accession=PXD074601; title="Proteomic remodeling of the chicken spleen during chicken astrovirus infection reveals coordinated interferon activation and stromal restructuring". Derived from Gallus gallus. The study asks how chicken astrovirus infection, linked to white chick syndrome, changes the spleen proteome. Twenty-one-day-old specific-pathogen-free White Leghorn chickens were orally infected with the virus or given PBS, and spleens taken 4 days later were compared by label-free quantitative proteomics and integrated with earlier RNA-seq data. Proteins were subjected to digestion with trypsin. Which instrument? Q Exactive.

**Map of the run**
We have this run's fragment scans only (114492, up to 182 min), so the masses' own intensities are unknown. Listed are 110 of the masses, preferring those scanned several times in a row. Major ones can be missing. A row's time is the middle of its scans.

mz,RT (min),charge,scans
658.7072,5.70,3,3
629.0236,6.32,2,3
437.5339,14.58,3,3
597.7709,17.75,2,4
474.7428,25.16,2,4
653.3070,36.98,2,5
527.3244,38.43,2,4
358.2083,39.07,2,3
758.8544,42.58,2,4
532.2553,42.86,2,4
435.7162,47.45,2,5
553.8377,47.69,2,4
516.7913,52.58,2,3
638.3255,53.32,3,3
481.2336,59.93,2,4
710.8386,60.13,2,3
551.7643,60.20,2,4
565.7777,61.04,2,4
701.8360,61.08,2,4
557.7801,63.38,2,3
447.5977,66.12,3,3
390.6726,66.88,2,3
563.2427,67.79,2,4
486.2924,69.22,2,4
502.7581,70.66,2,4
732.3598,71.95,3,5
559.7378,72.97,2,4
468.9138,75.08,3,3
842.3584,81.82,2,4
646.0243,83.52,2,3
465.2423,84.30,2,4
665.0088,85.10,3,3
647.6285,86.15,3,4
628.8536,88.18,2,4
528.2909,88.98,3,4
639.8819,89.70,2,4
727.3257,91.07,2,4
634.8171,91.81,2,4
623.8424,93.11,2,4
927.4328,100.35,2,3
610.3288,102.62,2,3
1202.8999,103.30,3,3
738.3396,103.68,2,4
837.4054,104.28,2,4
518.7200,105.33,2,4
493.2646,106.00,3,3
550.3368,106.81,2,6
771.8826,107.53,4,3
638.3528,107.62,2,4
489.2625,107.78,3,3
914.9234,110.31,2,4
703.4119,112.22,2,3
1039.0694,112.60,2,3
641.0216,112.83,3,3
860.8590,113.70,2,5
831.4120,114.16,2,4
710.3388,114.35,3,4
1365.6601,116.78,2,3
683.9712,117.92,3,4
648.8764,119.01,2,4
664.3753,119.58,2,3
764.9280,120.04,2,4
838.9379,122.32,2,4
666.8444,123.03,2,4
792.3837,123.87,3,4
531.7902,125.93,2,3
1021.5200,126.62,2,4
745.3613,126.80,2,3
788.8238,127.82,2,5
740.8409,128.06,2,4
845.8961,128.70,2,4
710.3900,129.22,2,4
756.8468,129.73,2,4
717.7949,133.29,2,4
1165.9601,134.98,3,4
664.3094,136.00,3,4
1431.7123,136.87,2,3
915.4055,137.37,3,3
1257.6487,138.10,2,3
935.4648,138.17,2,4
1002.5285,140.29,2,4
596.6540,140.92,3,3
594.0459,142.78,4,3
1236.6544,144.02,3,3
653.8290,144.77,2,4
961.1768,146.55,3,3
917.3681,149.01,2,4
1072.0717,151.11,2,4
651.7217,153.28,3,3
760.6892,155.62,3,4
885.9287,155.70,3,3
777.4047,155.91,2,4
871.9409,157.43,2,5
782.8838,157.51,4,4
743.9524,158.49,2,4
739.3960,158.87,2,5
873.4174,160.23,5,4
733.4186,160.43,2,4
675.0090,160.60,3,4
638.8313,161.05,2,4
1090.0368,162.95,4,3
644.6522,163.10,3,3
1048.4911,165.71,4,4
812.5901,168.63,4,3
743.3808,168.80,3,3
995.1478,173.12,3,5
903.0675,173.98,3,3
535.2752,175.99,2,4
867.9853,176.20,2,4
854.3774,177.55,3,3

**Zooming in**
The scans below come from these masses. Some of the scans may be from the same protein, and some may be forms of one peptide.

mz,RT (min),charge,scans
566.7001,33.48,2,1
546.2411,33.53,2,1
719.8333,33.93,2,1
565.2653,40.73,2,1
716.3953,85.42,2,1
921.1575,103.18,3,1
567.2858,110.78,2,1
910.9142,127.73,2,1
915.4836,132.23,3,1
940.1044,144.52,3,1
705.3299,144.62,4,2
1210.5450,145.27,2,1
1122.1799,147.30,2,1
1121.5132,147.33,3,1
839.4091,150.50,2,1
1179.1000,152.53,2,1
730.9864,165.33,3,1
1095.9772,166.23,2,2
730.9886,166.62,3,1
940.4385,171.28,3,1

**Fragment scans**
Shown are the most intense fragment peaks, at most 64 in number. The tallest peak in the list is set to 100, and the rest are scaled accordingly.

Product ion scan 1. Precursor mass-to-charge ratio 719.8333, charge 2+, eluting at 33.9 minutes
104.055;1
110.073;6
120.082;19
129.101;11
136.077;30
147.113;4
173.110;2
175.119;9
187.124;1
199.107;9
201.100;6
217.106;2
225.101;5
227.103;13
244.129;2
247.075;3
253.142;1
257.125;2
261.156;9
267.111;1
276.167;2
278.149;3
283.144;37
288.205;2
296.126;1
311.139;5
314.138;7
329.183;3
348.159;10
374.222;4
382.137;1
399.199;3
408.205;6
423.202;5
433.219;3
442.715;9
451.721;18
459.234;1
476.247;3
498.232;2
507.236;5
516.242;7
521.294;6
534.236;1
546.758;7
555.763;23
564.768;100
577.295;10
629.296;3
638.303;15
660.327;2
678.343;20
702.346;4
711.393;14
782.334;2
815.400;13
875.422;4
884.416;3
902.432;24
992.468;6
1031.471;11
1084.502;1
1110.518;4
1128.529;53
Peak annotations:
imm H: 110.07
imm F: 120.08
imm Y: 136.08
y1: 175.12
internal-PE-CO: 199.11
internal-PE: 227.10
y2: 276.17
a2: 283.14
internal-PES-H2O: 296.13
b2: 311.14
internal-PES: 314.14
y7-H2O(2+): 399.20
y7(2+): 408.21
y8-H2O(2+): 442.72
y8(2+): 451.72
y4: 476.25
y9-H2O(2+): 507.24
y9(2+): 516.24
y10-H2O(2+): 555.76
y10(2+): 564.77
y5: 577.30
y11-H2O(2+): 629.30
y11(2+): 638.30
y6-H2O: 660.33
y6: 678.34
y7: 815.40
y8-H2O: 884.42
y8: 902.43
y9: 1031.47
y10-H2O: 1110.52
y10: 1128.53
Call: YFPESHTTEATR, 99%
Protein: Bleomycin hydrolase (BLMH, P87362)

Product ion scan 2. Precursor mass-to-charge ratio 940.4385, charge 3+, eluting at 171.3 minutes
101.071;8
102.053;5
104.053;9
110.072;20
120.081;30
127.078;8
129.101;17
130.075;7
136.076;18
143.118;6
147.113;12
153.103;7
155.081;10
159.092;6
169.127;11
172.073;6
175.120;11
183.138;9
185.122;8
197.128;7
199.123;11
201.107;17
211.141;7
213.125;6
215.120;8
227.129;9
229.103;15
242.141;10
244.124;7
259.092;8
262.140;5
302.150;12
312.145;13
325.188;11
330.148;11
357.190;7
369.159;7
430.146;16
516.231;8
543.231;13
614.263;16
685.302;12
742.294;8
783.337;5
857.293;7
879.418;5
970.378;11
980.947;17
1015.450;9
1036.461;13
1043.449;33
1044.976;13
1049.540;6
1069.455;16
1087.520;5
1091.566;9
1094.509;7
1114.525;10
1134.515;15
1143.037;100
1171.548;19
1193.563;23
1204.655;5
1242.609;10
Peak annotations:
imm Q: 101.07
imm E: 102.05
imm M: 104.05
imm H: 110.07
imm F: 120.08
y1-H2O: 129.10
imm Y: 136.08
y1: 147.11
internal-GP: 155.08
internal-PV: 197.13
y2: 262.14
b3: 302.15
internal-PVQ: 325.19
internal-PMT: 330.15
b5-H2O: 516.23
y6: 783.34
b15-H2O(2+): 879.42
y15(2+): 980.95
y16-NH3(2+): 1036.46
y8: 1043.45
y16(2+): 1044.98
y17(2+): 1094.51
y18-NH3(2+): 1134.52
y18(2+): 1143.04
y9: 1171.55
y19(2+): 1193.56
Call: FGPMTPVQFYNEHVKPYFNMEDK selected as M+1, 99%
Protein: Bleomycin hydrolase (BLMH, P87362)

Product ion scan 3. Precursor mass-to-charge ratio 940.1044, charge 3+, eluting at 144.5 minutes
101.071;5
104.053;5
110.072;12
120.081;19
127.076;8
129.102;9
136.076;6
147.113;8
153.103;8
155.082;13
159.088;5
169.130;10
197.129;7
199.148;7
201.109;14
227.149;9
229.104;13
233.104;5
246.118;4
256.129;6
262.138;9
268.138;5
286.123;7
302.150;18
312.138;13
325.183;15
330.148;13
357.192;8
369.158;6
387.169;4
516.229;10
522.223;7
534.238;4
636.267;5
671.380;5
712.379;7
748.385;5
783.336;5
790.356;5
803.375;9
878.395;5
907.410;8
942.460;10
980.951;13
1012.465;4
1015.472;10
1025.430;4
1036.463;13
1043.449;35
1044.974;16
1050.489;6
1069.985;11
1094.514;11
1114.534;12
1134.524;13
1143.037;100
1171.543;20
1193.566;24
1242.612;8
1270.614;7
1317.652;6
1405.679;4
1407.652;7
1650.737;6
Peak annotations:
imm Q: 101.07
imm M: 104.05
imm H: 110.07
imm F: 120.08
y1-H2O: 129.10
imm Y: 136.08
y1: 147.11
internal-GP: 155.08
internal-PV: 197.13
y2: 262.14
internal-GPM: 286.12
b3: 302.15
internal-PMT-H2O: 312.14
internal-PMT: 330.15
internal-GPMT: 387.17
b5-H2O: 516.23
y4: 522.22
b5: 534.24
y5: 636.27
y6: 783.34
y14(2+): 907.41
y15(2+): 980.95
y8-H2O: 1025.43
y16-NH3(2+): 1036.46
y8: 1043.45
y16(2+): 1044.97
y17(2+): 1094.51
y18-NH3(2+): 1134.52
y18(2+): 1143.04
y9: 1171.54
y19(2+): 1193.57
y10: 1270.61
y11: 1407.65
y13: 1650.74
Call: FGPMTPVQFYNEHVKPYFNMEDK, 99%
Protein: Bleomycin hydrolase (BLMH, P87362)

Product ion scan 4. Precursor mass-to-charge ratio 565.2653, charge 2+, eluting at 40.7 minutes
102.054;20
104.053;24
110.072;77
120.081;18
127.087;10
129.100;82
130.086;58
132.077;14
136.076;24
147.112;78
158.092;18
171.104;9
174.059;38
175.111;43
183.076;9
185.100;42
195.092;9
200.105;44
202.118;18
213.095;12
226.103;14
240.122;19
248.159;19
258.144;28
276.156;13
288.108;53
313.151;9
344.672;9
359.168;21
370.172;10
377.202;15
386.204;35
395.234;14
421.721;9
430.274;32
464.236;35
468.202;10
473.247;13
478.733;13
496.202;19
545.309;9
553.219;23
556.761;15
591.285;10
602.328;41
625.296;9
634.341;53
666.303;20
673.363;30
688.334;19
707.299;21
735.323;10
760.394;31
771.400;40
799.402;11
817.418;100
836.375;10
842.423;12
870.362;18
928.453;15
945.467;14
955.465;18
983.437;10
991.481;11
Peak annotations:
imm E: 102.05
imm M: 104.05
imm H: 110.07
y1-NH3: 130.09
y1: 147.11
b1: 174.06
y2-H2O: 258.14
y2: 276.16
y3: 377.20
y7(2+): 386.20
y8(2+): 421.72
y4: 464.24
a4: 468.20
b4: 496.20
b5: 553.22
p-NH3(2+): 556.76
y6: 634.34
b6: 666.30
b7-H2O: 735.32
y7: 771.40
b8-H2O: 836.38
Call: (ac)-MNAHGLSTEK, 90%
Protein: Bleomycin hydrolase (BLMH, P87362)

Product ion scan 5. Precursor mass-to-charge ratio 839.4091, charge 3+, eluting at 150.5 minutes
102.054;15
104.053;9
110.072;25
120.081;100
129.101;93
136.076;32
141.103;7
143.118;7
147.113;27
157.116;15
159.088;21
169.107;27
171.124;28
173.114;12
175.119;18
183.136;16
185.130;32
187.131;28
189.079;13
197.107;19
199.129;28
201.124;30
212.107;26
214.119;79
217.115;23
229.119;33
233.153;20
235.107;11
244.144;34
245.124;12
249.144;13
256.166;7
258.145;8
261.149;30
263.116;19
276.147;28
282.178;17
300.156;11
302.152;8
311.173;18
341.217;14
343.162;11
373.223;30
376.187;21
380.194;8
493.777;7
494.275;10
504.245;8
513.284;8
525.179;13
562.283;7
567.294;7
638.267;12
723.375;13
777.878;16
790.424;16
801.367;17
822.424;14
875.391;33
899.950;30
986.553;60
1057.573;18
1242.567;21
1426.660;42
Peak annotations:
imm E: 102.05
imm F: 120.08
y1-H2O: 129.10
imm Y: 136.08
y1: 147.11
b2: 214.12
internal-NID: 343.16
internal-PFK: 373.22
y3: 376.19
y4: 525.18
y5: 638.27
y13(2+): 777.88
y15(2+): 899.95
y12: 1426.66
Call: VNIDFEPFKPINTSLYLC(mmts)DNK, 90%
Protein: Eukaryotic peptide chain release factor subunit 1 (ETF1, A0A8V0YDD4)

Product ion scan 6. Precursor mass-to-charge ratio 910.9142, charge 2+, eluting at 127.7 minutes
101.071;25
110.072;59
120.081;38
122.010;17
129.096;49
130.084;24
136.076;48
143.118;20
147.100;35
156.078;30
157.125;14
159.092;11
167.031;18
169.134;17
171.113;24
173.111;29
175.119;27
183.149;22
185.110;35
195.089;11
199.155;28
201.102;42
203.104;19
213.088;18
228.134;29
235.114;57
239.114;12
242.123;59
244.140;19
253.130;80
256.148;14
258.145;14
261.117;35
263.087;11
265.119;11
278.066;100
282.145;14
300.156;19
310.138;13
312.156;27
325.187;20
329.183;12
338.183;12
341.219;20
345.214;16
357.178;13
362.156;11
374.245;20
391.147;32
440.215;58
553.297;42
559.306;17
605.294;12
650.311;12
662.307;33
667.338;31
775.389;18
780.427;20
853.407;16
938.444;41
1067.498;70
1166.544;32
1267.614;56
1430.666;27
Peak annotations:
imm Q: 101.07
a1: 122.01
imm Y: 136.08
y1: 175.12
b2: 278.07
b3: 391.15
y6: 605.29
y7: 662.31
y8: 775.39
y9: 938.44
y10: 1067.50
y11: 1166.54
y12: 1267.61
y13: 1430.67
Call: C(mmts)QLYTVEYLGNMAGGR, 99%
Protein: Bleomycin hydrolase (BLMH, P87362)

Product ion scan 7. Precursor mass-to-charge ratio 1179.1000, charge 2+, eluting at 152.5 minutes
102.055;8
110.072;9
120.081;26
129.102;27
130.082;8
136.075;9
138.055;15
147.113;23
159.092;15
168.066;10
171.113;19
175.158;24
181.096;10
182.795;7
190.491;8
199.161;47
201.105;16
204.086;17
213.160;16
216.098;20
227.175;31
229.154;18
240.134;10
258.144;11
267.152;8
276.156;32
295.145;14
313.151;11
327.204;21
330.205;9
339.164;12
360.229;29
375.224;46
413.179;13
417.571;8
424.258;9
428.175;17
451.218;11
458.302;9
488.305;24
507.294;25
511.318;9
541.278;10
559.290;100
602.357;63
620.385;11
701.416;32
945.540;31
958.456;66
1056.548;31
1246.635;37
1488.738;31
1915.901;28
Peak annotations:
imm E: 102.06
y1-H2O: 129.10
y1: 147.11
imm W: 159.09
internal-LV: 213.16
internal-TN: 216.10
b2: 227.18
y2-H2O: 258.14
y2: 276.16
internal-TNP: 313.15
internal-LVN: 327.20
y3: 375.22
b4-H2O: 424.26
internal-PTND: 428.18
y4: 488.31
y5: 602.36
y6: 701.42
y8: 945.54
y17(2+): 958.46
y10: 1246.64
y13: 1488.74
y17: 1915.90
Call: LLTNPTNDGGQWDMLVNIVEK, 99%
Protein: Bleomycin hydrolase (BLMH, P87362)

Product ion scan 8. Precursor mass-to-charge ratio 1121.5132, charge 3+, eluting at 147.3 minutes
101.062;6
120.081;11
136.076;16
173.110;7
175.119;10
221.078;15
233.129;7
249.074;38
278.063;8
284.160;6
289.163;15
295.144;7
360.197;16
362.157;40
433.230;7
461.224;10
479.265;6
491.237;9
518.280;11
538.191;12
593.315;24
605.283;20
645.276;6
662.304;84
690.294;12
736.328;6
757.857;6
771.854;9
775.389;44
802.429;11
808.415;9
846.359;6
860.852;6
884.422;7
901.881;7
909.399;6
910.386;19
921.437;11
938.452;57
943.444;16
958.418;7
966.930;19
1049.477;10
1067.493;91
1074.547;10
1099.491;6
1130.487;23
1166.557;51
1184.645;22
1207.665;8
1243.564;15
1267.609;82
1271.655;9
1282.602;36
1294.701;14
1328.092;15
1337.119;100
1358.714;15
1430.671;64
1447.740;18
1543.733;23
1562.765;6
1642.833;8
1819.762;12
Compared with scan 6, the neutral mass is about 1541.70 Da heavier. Shared peaks include that scan's y6, y7, y8, y9, y10, y11, y12 and y13. Shifted by that mass: scan 6's b2 to 1819.76 (b15 here).
Peak annotations:
imm Y: 136.08
y1: 175.12
a2: 221.08
b2: 249.07
internal-C(mmts)Q: 278.06
y3: 289.16
y4: 360.20
b3: 362.16
a4: 433.23
b4: 461.22
y5: 491.24
internal-PRPQN: 593.32
y6: 605.28
y7-NH3: 645.28
y7: 662.30
b6: 690.29
b13(2+): 771.85
y8: 775.39
b14(2+): 846.36
b15-NH3(2+): 901.88
b15(2+): 910.39
y9-NH3: 921.44
y9: 938.45
b8: 943.44
b16-NH3(2+): 958.42
b16(2+): 966.93
y10-H2O: 1049.48
y10: 1067.49
y11: 1166.56
y12: 1267.61
b11: 1282.60
y23(2+): 1337.12
y13: 1430.67
y14: 1543.73
b15: 1819.76
Call: VC(mmts)LVNDPRPQNPYC(mmts)QLYTVEYLGNMAGGR, 99%
Protein: Bleomycin hydrolase (BLMH, P87362)

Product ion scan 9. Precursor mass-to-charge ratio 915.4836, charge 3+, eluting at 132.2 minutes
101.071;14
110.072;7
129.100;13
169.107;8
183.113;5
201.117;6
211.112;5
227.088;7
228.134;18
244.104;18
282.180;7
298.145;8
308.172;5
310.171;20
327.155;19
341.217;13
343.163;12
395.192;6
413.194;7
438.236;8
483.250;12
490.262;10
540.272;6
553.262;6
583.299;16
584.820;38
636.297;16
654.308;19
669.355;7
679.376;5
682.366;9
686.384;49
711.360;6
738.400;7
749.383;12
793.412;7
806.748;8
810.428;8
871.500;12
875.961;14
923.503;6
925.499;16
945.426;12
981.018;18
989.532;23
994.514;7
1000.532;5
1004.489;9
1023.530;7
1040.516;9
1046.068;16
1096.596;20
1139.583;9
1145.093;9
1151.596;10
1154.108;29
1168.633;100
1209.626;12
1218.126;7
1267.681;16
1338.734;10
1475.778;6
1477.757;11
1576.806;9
Peak annotations:
imm Q: 101.07
imm H: 110.07
y1-H2O: 129.10
a2: 183.11
internal-VQ: 228.13
a3: 282.18
internal-HAV: 308.17
b3: 310.17
internal-IQV: 341.22
internal-VQD: 343.16
internal-FQH: 413.19
b4: 438.24
y4: 490.26
b5: 553.26
y11(2+): 584.82
b6-H2O: 636.30
b6: 654.31
y6-NH3: 669.36
y6: 686.38
y14(2+): 738.40
b7-H2O: 749.38
y15-H2O(2+): 793.41
y8: 871.50
y16(2+): 875.96
y17(2+): 925.50
y18-NH3(2+): 981.02
y18(2+): 989.53
b9: 994.51
y9: 1000.53
y19(2+): 1046.07
y20(2+): 1096.60
y21-H2O(2+): 1145.09
y11-NH3: 1151.60
y21(2+): 1154.11
y11: 1168.63
y22-NH3(2+): 1209.63
y22(2+): 1218.13
y12: 1267.68
y13: 1338.73
y14: 1475.78
b13: 1477.76
b14: 1576.81
Call: (pyro)-QVVQDTIQVFQHAVPAEGKPVTNQK, 99%
Protein: Bleomycin hydrolase (BLMH, P87362)

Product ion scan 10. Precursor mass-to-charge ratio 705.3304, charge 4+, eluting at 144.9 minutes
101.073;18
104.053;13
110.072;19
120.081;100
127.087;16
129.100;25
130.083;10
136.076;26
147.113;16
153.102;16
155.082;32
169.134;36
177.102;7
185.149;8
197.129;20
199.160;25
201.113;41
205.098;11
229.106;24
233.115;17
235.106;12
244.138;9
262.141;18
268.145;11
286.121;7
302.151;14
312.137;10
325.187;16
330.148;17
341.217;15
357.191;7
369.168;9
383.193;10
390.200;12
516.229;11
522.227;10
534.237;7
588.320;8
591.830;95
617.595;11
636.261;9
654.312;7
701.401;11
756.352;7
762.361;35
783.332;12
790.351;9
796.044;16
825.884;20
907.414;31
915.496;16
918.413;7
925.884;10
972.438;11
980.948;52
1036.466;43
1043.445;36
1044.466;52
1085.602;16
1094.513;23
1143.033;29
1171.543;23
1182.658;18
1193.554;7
Same neutral mass as scan 3, at another charge and at about the same time. Recurring here: scan 3's y6, y8, y9, y14(2+), y15(2+), y17(2+), y18(2+) and y19(2+).
Peak annotations:
imm M: 104.05
imm H: 110.07
imm F: 120.08
internal-GP-CO: 127.09
imm Y: 136.08
y1: 147.11
internal-GP: 155.08
internal-PV-CO: 169.13
a2: 177.10
internal-PV: 197.13
b2: 205.10
y2: 262.14
internal-GPM: 286.12
b3: 302.15
internal-PMT-H2O: 312.14
internal-PVQ: 325.19
internal-PMT: 330.15
b5-H2O: 516.23
y4: 522.23
b5: 534.24
y5: 636.26
y15(3+): 654.31
y18(3+): 762.36
y6: 783.33
y19(3+): 796.04
y13(2+): 825.88
y14(2+): 907.41
y15-NH3(2+): 972.44
y15(2+): 980.95
y16-NH3(2+): 1036.47
y8: 1043.45
y17(2+): 1094.51
y18(2+): 1143.03
y9: 1171.54
y19(2+): 1193.55
Call: FGPMTPVQFYNEHVKPYFNMEDK, 99%
Protein: Bleomycin hydrolase (BLMH, P87362)

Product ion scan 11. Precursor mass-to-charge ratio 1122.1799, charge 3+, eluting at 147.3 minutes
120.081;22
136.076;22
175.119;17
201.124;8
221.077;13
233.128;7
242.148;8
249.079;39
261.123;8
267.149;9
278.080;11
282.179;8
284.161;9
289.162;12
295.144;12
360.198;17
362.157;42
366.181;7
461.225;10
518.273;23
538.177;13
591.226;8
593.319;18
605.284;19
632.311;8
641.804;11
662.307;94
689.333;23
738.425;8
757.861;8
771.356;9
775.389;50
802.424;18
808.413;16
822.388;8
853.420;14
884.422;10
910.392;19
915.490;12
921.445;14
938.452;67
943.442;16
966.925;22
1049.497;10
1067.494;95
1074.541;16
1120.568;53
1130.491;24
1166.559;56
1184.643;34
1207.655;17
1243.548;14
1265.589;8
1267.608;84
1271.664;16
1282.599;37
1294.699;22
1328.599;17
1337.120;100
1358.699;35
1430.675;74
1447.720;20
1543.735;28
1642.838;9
Peak annotations:
imm Y: 136.08
y1: 175.12
internal-TV: 201.12
a2: 221.08
internal-PY-CO: 233.13
internal-QL: 242.15
internal-PY: 261.12
y3: 289.16
y4: 360.20
b3: 362.16
b4: 461.23
internal-PYC(mmts)Q: 538.18
internal-PRPQN: 593.32
y6: 605.28
b11(2+): 641.80
y7: 662.31
y8: 775.39
b15(2+): 910.39
y9: 938.45
b8: 943.44
b16(2+): 966.93
y10: 1067.49
y11: 1166.56
b11-NH3: 1265.59
y12: 1267.61
b11: 1282.60
y23-NH3(2+): 1328.60
y23(2+): 1337.12
y13: 1430.68
Call: VC(mmts)LVNDPRPQNPYC(mmts)QLYTVEYLGNMAGGR selected as M+2, 99%
Protein: Bleomycin hydrolase (BLMH, P87362)

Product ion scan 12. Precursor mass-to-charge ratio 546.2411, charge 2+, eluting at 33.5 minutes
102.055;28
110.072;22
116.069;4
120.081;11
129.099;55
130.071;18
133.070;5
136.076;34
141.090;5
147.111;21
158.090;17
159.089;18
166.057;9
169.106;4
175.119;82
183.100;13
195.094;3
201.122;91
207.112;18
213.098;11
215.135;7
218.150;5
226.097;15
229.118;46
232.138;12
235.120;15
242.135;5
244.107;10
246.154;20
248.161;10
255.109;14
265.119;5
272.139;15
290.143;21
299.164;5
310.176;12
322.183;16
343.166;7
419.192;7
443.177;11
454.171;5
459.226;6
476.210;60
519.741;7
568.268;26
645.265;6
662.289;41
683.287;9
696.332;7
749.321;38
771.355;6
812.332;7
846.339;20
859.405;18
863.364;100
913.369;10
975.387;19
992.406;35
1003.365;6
Peak annotations:
imm E: 102.06
y1-NH3: 158.09
imm W: 159.09
y1: 175.12
a2: 201.12
b2: 229.12
internal-WG: 244.11
y2-H2O: 272.14
y2: 290.14
y3: 419.19
y4: 476.21
y5-NH3: 645.27
y5: 662.29
y6: 749.32
y7-NH3: 846.34
y7: 863.36
y8-NH3: 975.39
y8: 992.41
Call: VENSWGEDR, 99%
Protein: Bleomycin hydrolase (BLMH, P87362)

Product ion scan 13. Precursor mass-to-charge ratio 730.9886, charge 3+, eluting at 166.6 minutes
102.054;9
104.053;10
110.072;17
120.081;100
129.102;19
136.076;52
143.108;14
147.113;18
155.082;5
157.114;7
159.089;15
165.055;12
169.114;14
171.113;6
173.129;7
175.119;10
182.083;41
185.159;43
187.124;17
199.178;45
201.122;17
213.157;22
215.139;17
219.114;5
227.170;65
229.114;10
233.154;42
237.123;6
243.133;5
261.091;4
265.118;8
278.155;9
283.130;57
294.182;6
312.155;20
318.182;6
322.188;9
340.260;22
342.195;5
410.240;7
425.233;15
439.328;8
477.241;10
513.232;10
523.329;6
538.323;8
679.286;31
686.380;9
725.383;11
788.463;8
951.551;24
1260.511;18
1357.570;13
Peak annotations:
imm E: 102.05
imm F: 120.08
y1: 175.12
b2: 213.16
y2: 322.19
y10(2+): 679.29
y9: 1260.51
y10: 1357.57
Call: IVSTC(mmts)LGNPPETFC(mmts)WEFR, 90%
Protein: Bleomycin hydrolase (BLMH, P87362)

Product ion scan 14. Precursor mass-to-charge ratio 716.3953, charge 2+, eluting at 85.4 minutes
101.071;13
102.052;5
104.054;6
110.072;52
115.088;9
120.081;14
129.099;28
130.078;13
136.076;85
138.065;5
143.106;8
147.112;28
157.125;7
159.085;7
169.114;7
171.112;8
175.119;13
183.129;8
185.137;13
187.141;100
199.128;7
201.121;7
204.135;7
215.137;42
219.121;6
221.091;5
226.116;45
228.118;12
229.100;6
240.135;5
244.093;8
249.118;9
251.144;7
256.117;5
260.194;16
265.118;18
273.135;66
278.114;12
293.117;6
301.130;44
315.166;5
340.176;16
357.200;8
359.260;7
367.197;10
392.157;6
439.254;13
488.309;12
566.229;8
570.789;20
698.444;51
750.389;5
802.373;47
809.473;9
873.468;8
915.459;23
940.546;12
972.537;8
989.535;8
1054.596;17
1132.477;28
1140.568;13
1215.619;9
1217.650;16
Peak annotations:
imm Q: 101.07
imm Y: 136.08
y1: 147.11
a2: 187.14
b2: 215.14
y2: 260.19
y3: 359.26
internal-YNN: 392.16
internal-PIEV: 439.25
y4: 488.31
y6: 698.44
y7-NH3: 809.47
y8: 940.55
y9: 1054.60
y10: 1217.65
Call: TLYNNQPIEVLK, 99%
Protein: Bleomycin hydrolase (BLMH, P87362)

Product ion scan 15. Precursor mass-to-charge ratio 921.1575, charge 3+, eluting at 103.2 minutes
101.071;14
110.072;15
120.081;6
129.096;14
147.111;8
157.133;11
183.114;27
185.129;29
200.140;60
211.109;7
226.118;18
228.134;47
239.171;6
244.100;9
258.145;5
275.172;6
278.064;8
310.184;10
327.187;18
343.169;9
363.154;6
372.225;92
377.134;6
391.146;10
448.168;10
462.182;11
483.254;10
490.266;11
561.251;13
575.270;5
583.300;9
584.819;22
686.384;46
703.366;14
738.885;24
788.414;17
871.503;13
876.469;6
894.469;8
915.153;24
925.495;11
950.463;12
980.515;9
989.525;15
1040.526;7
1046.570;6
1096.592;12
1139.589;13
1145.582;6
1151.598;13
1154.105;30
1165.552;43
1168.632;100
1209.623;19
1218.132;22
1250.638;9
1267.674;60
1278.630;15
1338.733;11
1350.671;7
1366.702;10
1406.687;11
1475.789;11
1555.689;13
Compared with scan 9, the neutral mass is about 17.02 Da heavier. The peaks in common include scan 9's y11(2+), y13, y14, y17(2+), y18(2+), y20(2+), y21(2+) and y22(2+).
Peak annotations:
a1: 101.07
imm H: 110.07
imm F: 120.08
y1: 147.11
a2: 200.14
b2-NH3: 211.11
b2: 228.13
y2-NH3: 258.15
y2: 275.17
internal-PAEGK: 483.25
y4: 490.27
y11(2+): 584.82
y6: 686.38
b12-H2O(2+): 703.37
b13-H2O(2+): 738.89
b14-H2O(2+): 788.41
y8: 871.50
b8-H2O: 894.47
p-H2O(3+): 915.15
y17(2+): 925.50
y18-H2O(2+): 980.52
y18(2+): 989.53
y20(2+): 1096.59
y21-NH3(2+): 1145.58
y11-NH3: 1151.60
y21(2+): 1154.11
y11: 1168.63
y22-NH3(2+): 1209.62
y22(2+): 1218.13
y23(2+): 1267.67
y13: 1338.73
b12-NH3: 1406.69
y14: 1475.79
Call: QVVQDTIQVFQHAVPAEGKPVTNQK, 98%
Protein: Bleomycin hydrolase (BLMH, P87362)

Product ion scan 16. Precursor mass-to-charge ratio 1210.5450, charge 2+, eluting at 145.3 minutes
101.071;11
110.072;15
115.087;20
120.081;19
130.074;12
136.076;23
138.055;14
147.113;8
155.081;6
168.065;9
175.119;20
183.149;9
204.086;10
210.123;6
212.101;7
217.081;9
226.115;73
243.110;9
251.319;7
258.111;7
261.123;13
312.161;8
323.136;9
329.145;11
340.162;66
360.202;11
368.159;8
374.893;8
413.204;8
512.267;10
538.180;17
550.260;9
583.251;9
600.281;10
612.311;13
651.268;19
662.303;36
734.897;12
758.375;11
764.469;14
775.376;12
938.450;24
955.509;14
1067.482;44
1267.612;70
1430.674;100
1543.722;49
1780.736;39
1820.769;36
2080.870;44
Compared with scan 6, this peptide measures about 599.26 Da heavier. Recurring here: scan 6's y1, y7, y8, y9, y10, y12 and y13.
Peak annotations:
imm Q: 101.07
imm Y: 136.08
y1: 175.12
internal-NP: 212.10
b2: 226.12
internal-QN: 243.11
internal-PY: 261.12
a3: 312.16
b3-NH3: 323.14
b3: 340.16
y4: 360.20
internal-PYC(mmts)Q: 538.18
b5-NH3: 583.25
b5: 600.28
y7: 662.30
y8-NH3: 758.38
y8: 775.38
y9: 938.45
y10: 1067.48
y12: 1267.61
y13: 1430.67
Call: PQNPYC(mmts)QLYTVEYLGNMAGGR, 99%
Protein: Bleomycin hydrolase (BLMH, P87362)

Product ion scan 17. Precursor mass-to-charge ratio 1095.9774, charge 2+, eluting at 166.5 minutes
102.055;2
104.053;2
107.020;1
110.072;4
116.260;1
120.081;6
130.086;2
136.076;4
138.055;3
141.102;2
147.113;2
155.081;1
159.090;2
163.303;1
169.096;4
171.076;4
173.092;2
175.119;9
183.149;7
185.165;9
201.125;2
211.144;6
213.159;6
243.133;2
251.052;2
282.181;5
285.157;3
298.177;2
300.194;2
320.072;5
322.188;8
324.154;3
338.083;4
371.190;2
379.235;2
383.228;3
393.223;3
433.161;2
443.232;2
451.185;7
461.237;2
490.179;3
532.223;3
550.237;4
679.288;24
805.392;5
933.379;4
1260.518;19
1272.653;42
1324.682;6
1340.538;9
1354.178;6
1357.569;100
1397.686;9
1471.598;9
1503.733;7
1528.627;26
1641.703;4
The same neutral mass as scan 13, in a different charge state and at about the same time. Shared peaks include scan 13's b2, y1, y2, y9, y10 and y10(2+).
Peak annotations:
imm E: 102.06
imm F: 120.08
imm W: 159.09
y1: 175.12
a2: 185.17
b2: 213.16
internal-TC(mmts): 251.05
b3-H2O: 282.18
internal-LGN: 285.16
b3: 300.19
internal-STC(mmts)-H2O: 320.07
y2: 322.19
internal-PPE: 324.15
internal-STC(mmts): 338.08
b4-H2O: 383.23
b5-H2O: 532.22
b5: 550.24
y10(2+): 679.29
y6: 933.38
y9: 1260.52
y10-NH3: 1340.54
y10: 1357.57
y11: 1471.60
y12: 1528.63
y13: 1641.70
Call: IVSTC(mmts)LGNPPETFC(mmts)WEFR, 99%
Protein: Bleomycin hydrolase (BLMH, P87362)

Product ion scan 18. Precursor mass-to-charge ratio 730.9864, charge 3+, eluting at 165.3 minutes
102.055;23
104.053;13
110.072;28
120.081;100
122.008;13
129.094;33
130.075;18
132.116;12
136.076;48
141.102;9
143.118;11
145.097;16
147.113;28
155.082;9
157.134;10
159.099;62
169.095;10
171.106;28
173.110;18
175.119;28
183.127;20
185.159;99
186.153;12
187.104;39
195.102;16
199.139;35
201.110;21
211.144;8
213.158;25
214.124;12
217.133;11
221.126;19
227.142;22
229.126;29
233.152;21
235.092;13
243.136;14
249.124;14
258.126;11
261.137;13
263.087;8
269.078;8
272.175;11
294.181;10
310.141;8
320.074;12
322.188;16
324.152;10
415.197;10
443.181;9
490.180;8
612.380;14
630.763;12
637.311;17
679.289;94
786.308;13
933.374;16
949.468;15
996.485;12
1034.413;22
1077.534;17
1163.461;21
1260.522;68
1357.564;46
The same neutral mass as scan 17, at another charge. Recurring here: that scan's b2, y1, y2, y6, y9, y10 and y10(2+).
Peak annotations:
imm E: 102.06
imm F: 120.08
y1: 175.12
b2: 213.16
y2: 322.19
y9(2+): 630.76
y4: 637.31
y10(2+): 679.29
y5: 786.31
y6: 933.37
y7: 1034.41
y8: 1163.46
y9: 1260.52
y10: 1357.56
Call: IVSTC(mmts)LGNPPETFC(mmts)WEFR, 99%
Protein: Bleomycin hydrolase (BLMH, P87362)

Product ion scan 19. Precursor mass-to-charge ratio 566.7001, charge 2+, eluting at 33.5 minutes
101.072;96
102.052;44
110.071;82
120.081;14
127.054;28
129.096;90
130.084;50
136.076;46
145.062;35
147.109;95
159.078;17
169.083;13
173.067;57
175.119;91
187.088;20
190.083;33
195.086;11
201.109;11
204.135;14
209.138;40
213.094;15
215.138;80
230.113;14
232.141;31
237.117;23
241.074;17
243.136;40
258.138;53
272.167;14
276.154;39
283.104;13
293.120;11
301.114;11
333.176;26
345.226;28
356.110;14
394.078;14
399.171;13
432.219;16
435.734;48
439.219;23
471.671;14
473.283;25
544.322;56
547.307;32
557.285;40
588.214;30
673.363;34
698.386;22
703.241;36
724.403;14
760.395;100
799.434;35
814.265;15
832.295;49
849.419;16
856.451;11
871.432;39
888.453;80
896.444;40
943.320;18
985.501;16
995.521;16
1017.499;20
Peak annotations:
imm Q: 101.07
y1-NH3: 130.08
imm Y: 136.08
a2: 145.06
y2: 276.15
b3-H2O: 283.10
b3: 301.11
y3: 439.22
y7-H2O(2+): 471.67
y4: 588.21
y5: 703.24
y6-H2O: 814.27
y7-NH3: 943.32
Call: DGQEDC(mmts)YEK, 99%
Protein: Bleomycin hydrolase (BLMH, P87362)
Likely also present: LEQSEAQLGR/2 at m/z 565.79, with y1 175.12, y2 232.14, b2 243.14, y3 345.23, y4 473.28, y5 544.32, y6 673.36, y7 760.40, y8 888.45, y9 1017.50

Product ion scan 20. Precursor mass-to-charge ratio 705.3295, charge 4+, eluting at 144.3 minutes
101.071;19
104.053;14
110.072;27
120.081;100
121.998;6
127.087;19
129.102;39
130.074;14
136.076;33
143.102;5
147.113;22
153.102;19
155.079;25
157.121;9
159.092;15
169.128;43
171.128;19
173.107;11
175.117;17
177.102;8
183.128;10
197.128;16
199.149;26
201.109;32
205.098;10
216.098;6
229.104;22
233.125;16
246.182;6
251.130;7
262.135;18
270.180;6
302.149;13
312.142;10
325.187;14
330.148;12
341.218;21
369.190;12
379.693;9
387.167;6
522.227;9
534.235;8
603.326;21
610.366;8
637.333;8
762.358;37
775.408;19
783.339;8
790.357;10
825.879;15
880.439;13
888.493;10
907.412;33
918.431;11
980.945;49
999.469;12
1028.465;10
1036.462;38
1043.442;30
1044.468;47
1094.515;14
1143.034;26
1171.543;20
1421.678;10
The same neutral mass as scan 3, in a different charge state and at about the same time. Shared peaks include that scan's y4, y6, y8, y9, y14(2+), y15(2+), y17(2+) and y18(2+).
Peak annotations:
imm Q: 101.07
imm M: 104.05
imm H: 110.07
imm F: 120.08
internal-GP-CO: 127.09
y1-H2O: 129.10
imm Y: 136.08
y1: 147.11
internal-GP: 155.08
a2: 177.10
internal-PV: 197.13
b2: 205.10
y2: 262.14
b3: 302.15
internal-PVQ: 325.19
internal-PMT: 330.15
internal-GPMT: 387.17
y4: 522.23
b5: 534.24
y18(3+): 762.36
y6: 783.34
y13(2+): 825.88
y14(2+): 907.41
y15(2+): 980.95
y16-NH3(2+): 1036.46
y8: 1043.44
y17(2+): 1094.52
y18(2+): 1143.03
y9: 1171.54
Call: FGPMTPVQFYNEHVKPYFNMEDK, 99%
Protein: Bleomycin hydrolase (BLMH, P87362)

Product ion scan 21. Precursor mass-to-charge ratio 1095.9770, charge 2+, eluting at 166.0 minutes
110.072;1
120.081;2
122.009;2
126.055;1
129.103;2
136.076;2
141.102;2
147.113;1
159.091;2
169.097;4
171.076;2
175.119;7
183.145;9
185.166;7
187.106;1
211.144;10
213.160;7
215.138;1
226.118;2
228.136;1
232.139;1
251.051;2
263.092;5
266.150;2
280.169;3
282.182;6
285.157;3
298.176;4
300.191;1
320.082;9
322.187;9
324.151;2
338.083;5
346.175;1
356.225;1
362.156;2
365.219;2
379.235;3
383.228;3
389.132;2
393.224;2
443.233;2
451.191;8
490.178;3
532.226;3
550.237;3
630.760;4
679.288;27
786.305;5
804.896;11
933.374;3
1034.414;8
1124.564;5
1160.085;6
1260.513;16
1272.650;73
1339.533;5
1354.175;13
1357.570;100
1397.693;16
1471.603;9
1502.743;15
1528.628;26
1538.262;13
Same precursor as scan 17. Shared peaks include that scan's y1, y2, y6, y9, y10, y10(2+), y11 and y12.
Peak annotations:
imm F: 120.08
imm W: 159.09
internal-VS-H2O: 169.10
y1: 175.12
a2: 185.17
internal-VS: 187.11
b2: 213.16
internal-TC(mmts): 251.05
b3-H2O: 282.18
internal-LGN: 285.16
b3: 300.19
y2: 322.19
internal-STC(mmts): 338.08
b4-H2O: 383.23
b5-H2O: 532.23
b5: 550.24
y9(2+): 630.76
y10(2+): 679.29
y5: 786.31
y6: 933.37
y7: 1034.41
y9: 1260.51
y10: 1357.57
y11: 1471.60
y12: 1528.63
Call: IVSTC(mmts)LGNPPETFC(mmts)WEFR, 99%
Protein: Bleomycin hydrolase (BLMH, P87362)

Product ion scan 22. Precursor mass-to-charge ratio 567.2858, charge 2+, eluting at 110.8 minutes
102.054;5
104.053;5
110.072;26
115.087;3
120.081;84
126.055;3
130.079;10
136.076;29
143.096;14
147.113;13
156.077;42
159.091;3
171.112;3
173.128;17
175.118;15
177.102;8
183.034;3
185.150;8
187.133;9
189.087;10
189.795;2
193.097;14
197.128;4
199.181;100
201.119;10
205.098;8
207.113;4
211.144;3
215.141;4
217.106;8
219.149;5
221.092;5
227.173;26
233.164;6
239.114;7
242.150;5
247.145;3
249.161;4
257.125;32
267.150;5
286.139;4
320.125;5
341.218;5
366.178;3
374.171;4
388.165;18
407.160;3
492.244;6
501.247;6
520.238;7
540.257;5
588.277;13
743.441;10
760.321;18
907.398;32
Peak annotations:
imm M: 104.05
imm H: 110.07
imm F: 120.08
y1: 156.08
internal-FG-CO: 177.10
a2: 199.18
internal-FG: 205.10
b2: 227.17
y2-H2O: 239.11
y2: 257.13
internal-FGD: 320.13
y3: 388.17
y4: 501.25
y5: 588.28
y7: 760.32
y8: 907.40
Call: LIFGDSLMTH, 99%
Protein: Bleomycin hydrolase (BLMH, P87362)

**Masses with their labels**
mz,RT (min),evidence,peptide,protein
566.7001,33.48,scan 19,DGQEDC(mmts)YEK,BLMH
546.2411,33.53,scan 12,VENSWGEDR,BLMH
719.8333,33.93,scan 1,YFPESHTTEATR,BLMH
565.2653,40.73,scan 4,(ac)-MNAHGLSTEK,BLMH
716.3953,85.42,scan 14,TLYNNQPIEVLK,BLMH
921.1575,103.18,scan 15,QVVQDTIQVFQHAVPAEGKPVTNQK,BLMH
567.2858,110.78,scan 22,LIFGDSLMTH,BLMH
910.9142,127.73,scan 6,C(mmts)QLYTVEYLGNMAGGR,BLMH
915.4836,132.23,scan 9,(pyro)-QVVQDTIQVFQHAVPAEGKPVTNQK,BLMH
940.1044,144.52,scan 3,FGPMTPVQFYNEHVKPYFNMEDK,BLMH
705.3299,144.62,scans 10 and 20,FGPMTPVQFYNEHVKPYFNMEDK,BLMH
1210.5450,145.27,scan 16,PQNPYC(mmts)QLYTVEYLGNMAGGR,BLMH
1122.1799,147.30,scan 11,VC(mmts)LVNDPRPQNPYC(mmts)QLYTVEYLGNMAGGR selected as M+2,BLMH
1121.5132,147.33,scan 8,VC(mmts)LVNDPRPQNPYC(mmts)QLYTVEYLGNMAGGR,BLMH
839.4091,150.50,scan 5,VNIDFEPFKPINTSLYLC(mmts)DNK,ETF1
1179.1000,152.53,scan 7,LLTNPTNDGGQWDMLVNIVEK,BLMH
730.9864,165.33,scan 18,IVSTC(mmts)LGNPPETFC(mmts)WEFR,BLMH
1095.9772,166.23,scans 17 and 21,IVSTC(mmts)LGNPPETFC(mmts)WEFR,BLMH
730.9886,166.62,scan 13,IVSTC(mmts)LGNPPETFC(mmts)WEFR,BLMH
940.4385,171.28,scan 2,FGPMTPVQFYNEHVKPYFNMEDK selected as M+1,BLMH

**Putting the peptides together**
- Scans 1, 2, 3, 4, 6, 7, 8, 9, 10, 11, 12, 13, 14, 15, 16, 17, 18, 19, 20, 21 and 22: 13 peptides of Bleomycin hydrolase (BLMH, P87362). These scans cover residues 1-10, 44-68, 136-156, 164-175, 219-236, 245-296, 298-309, 363-372, 383-391 and 394-402 of its 455 residues.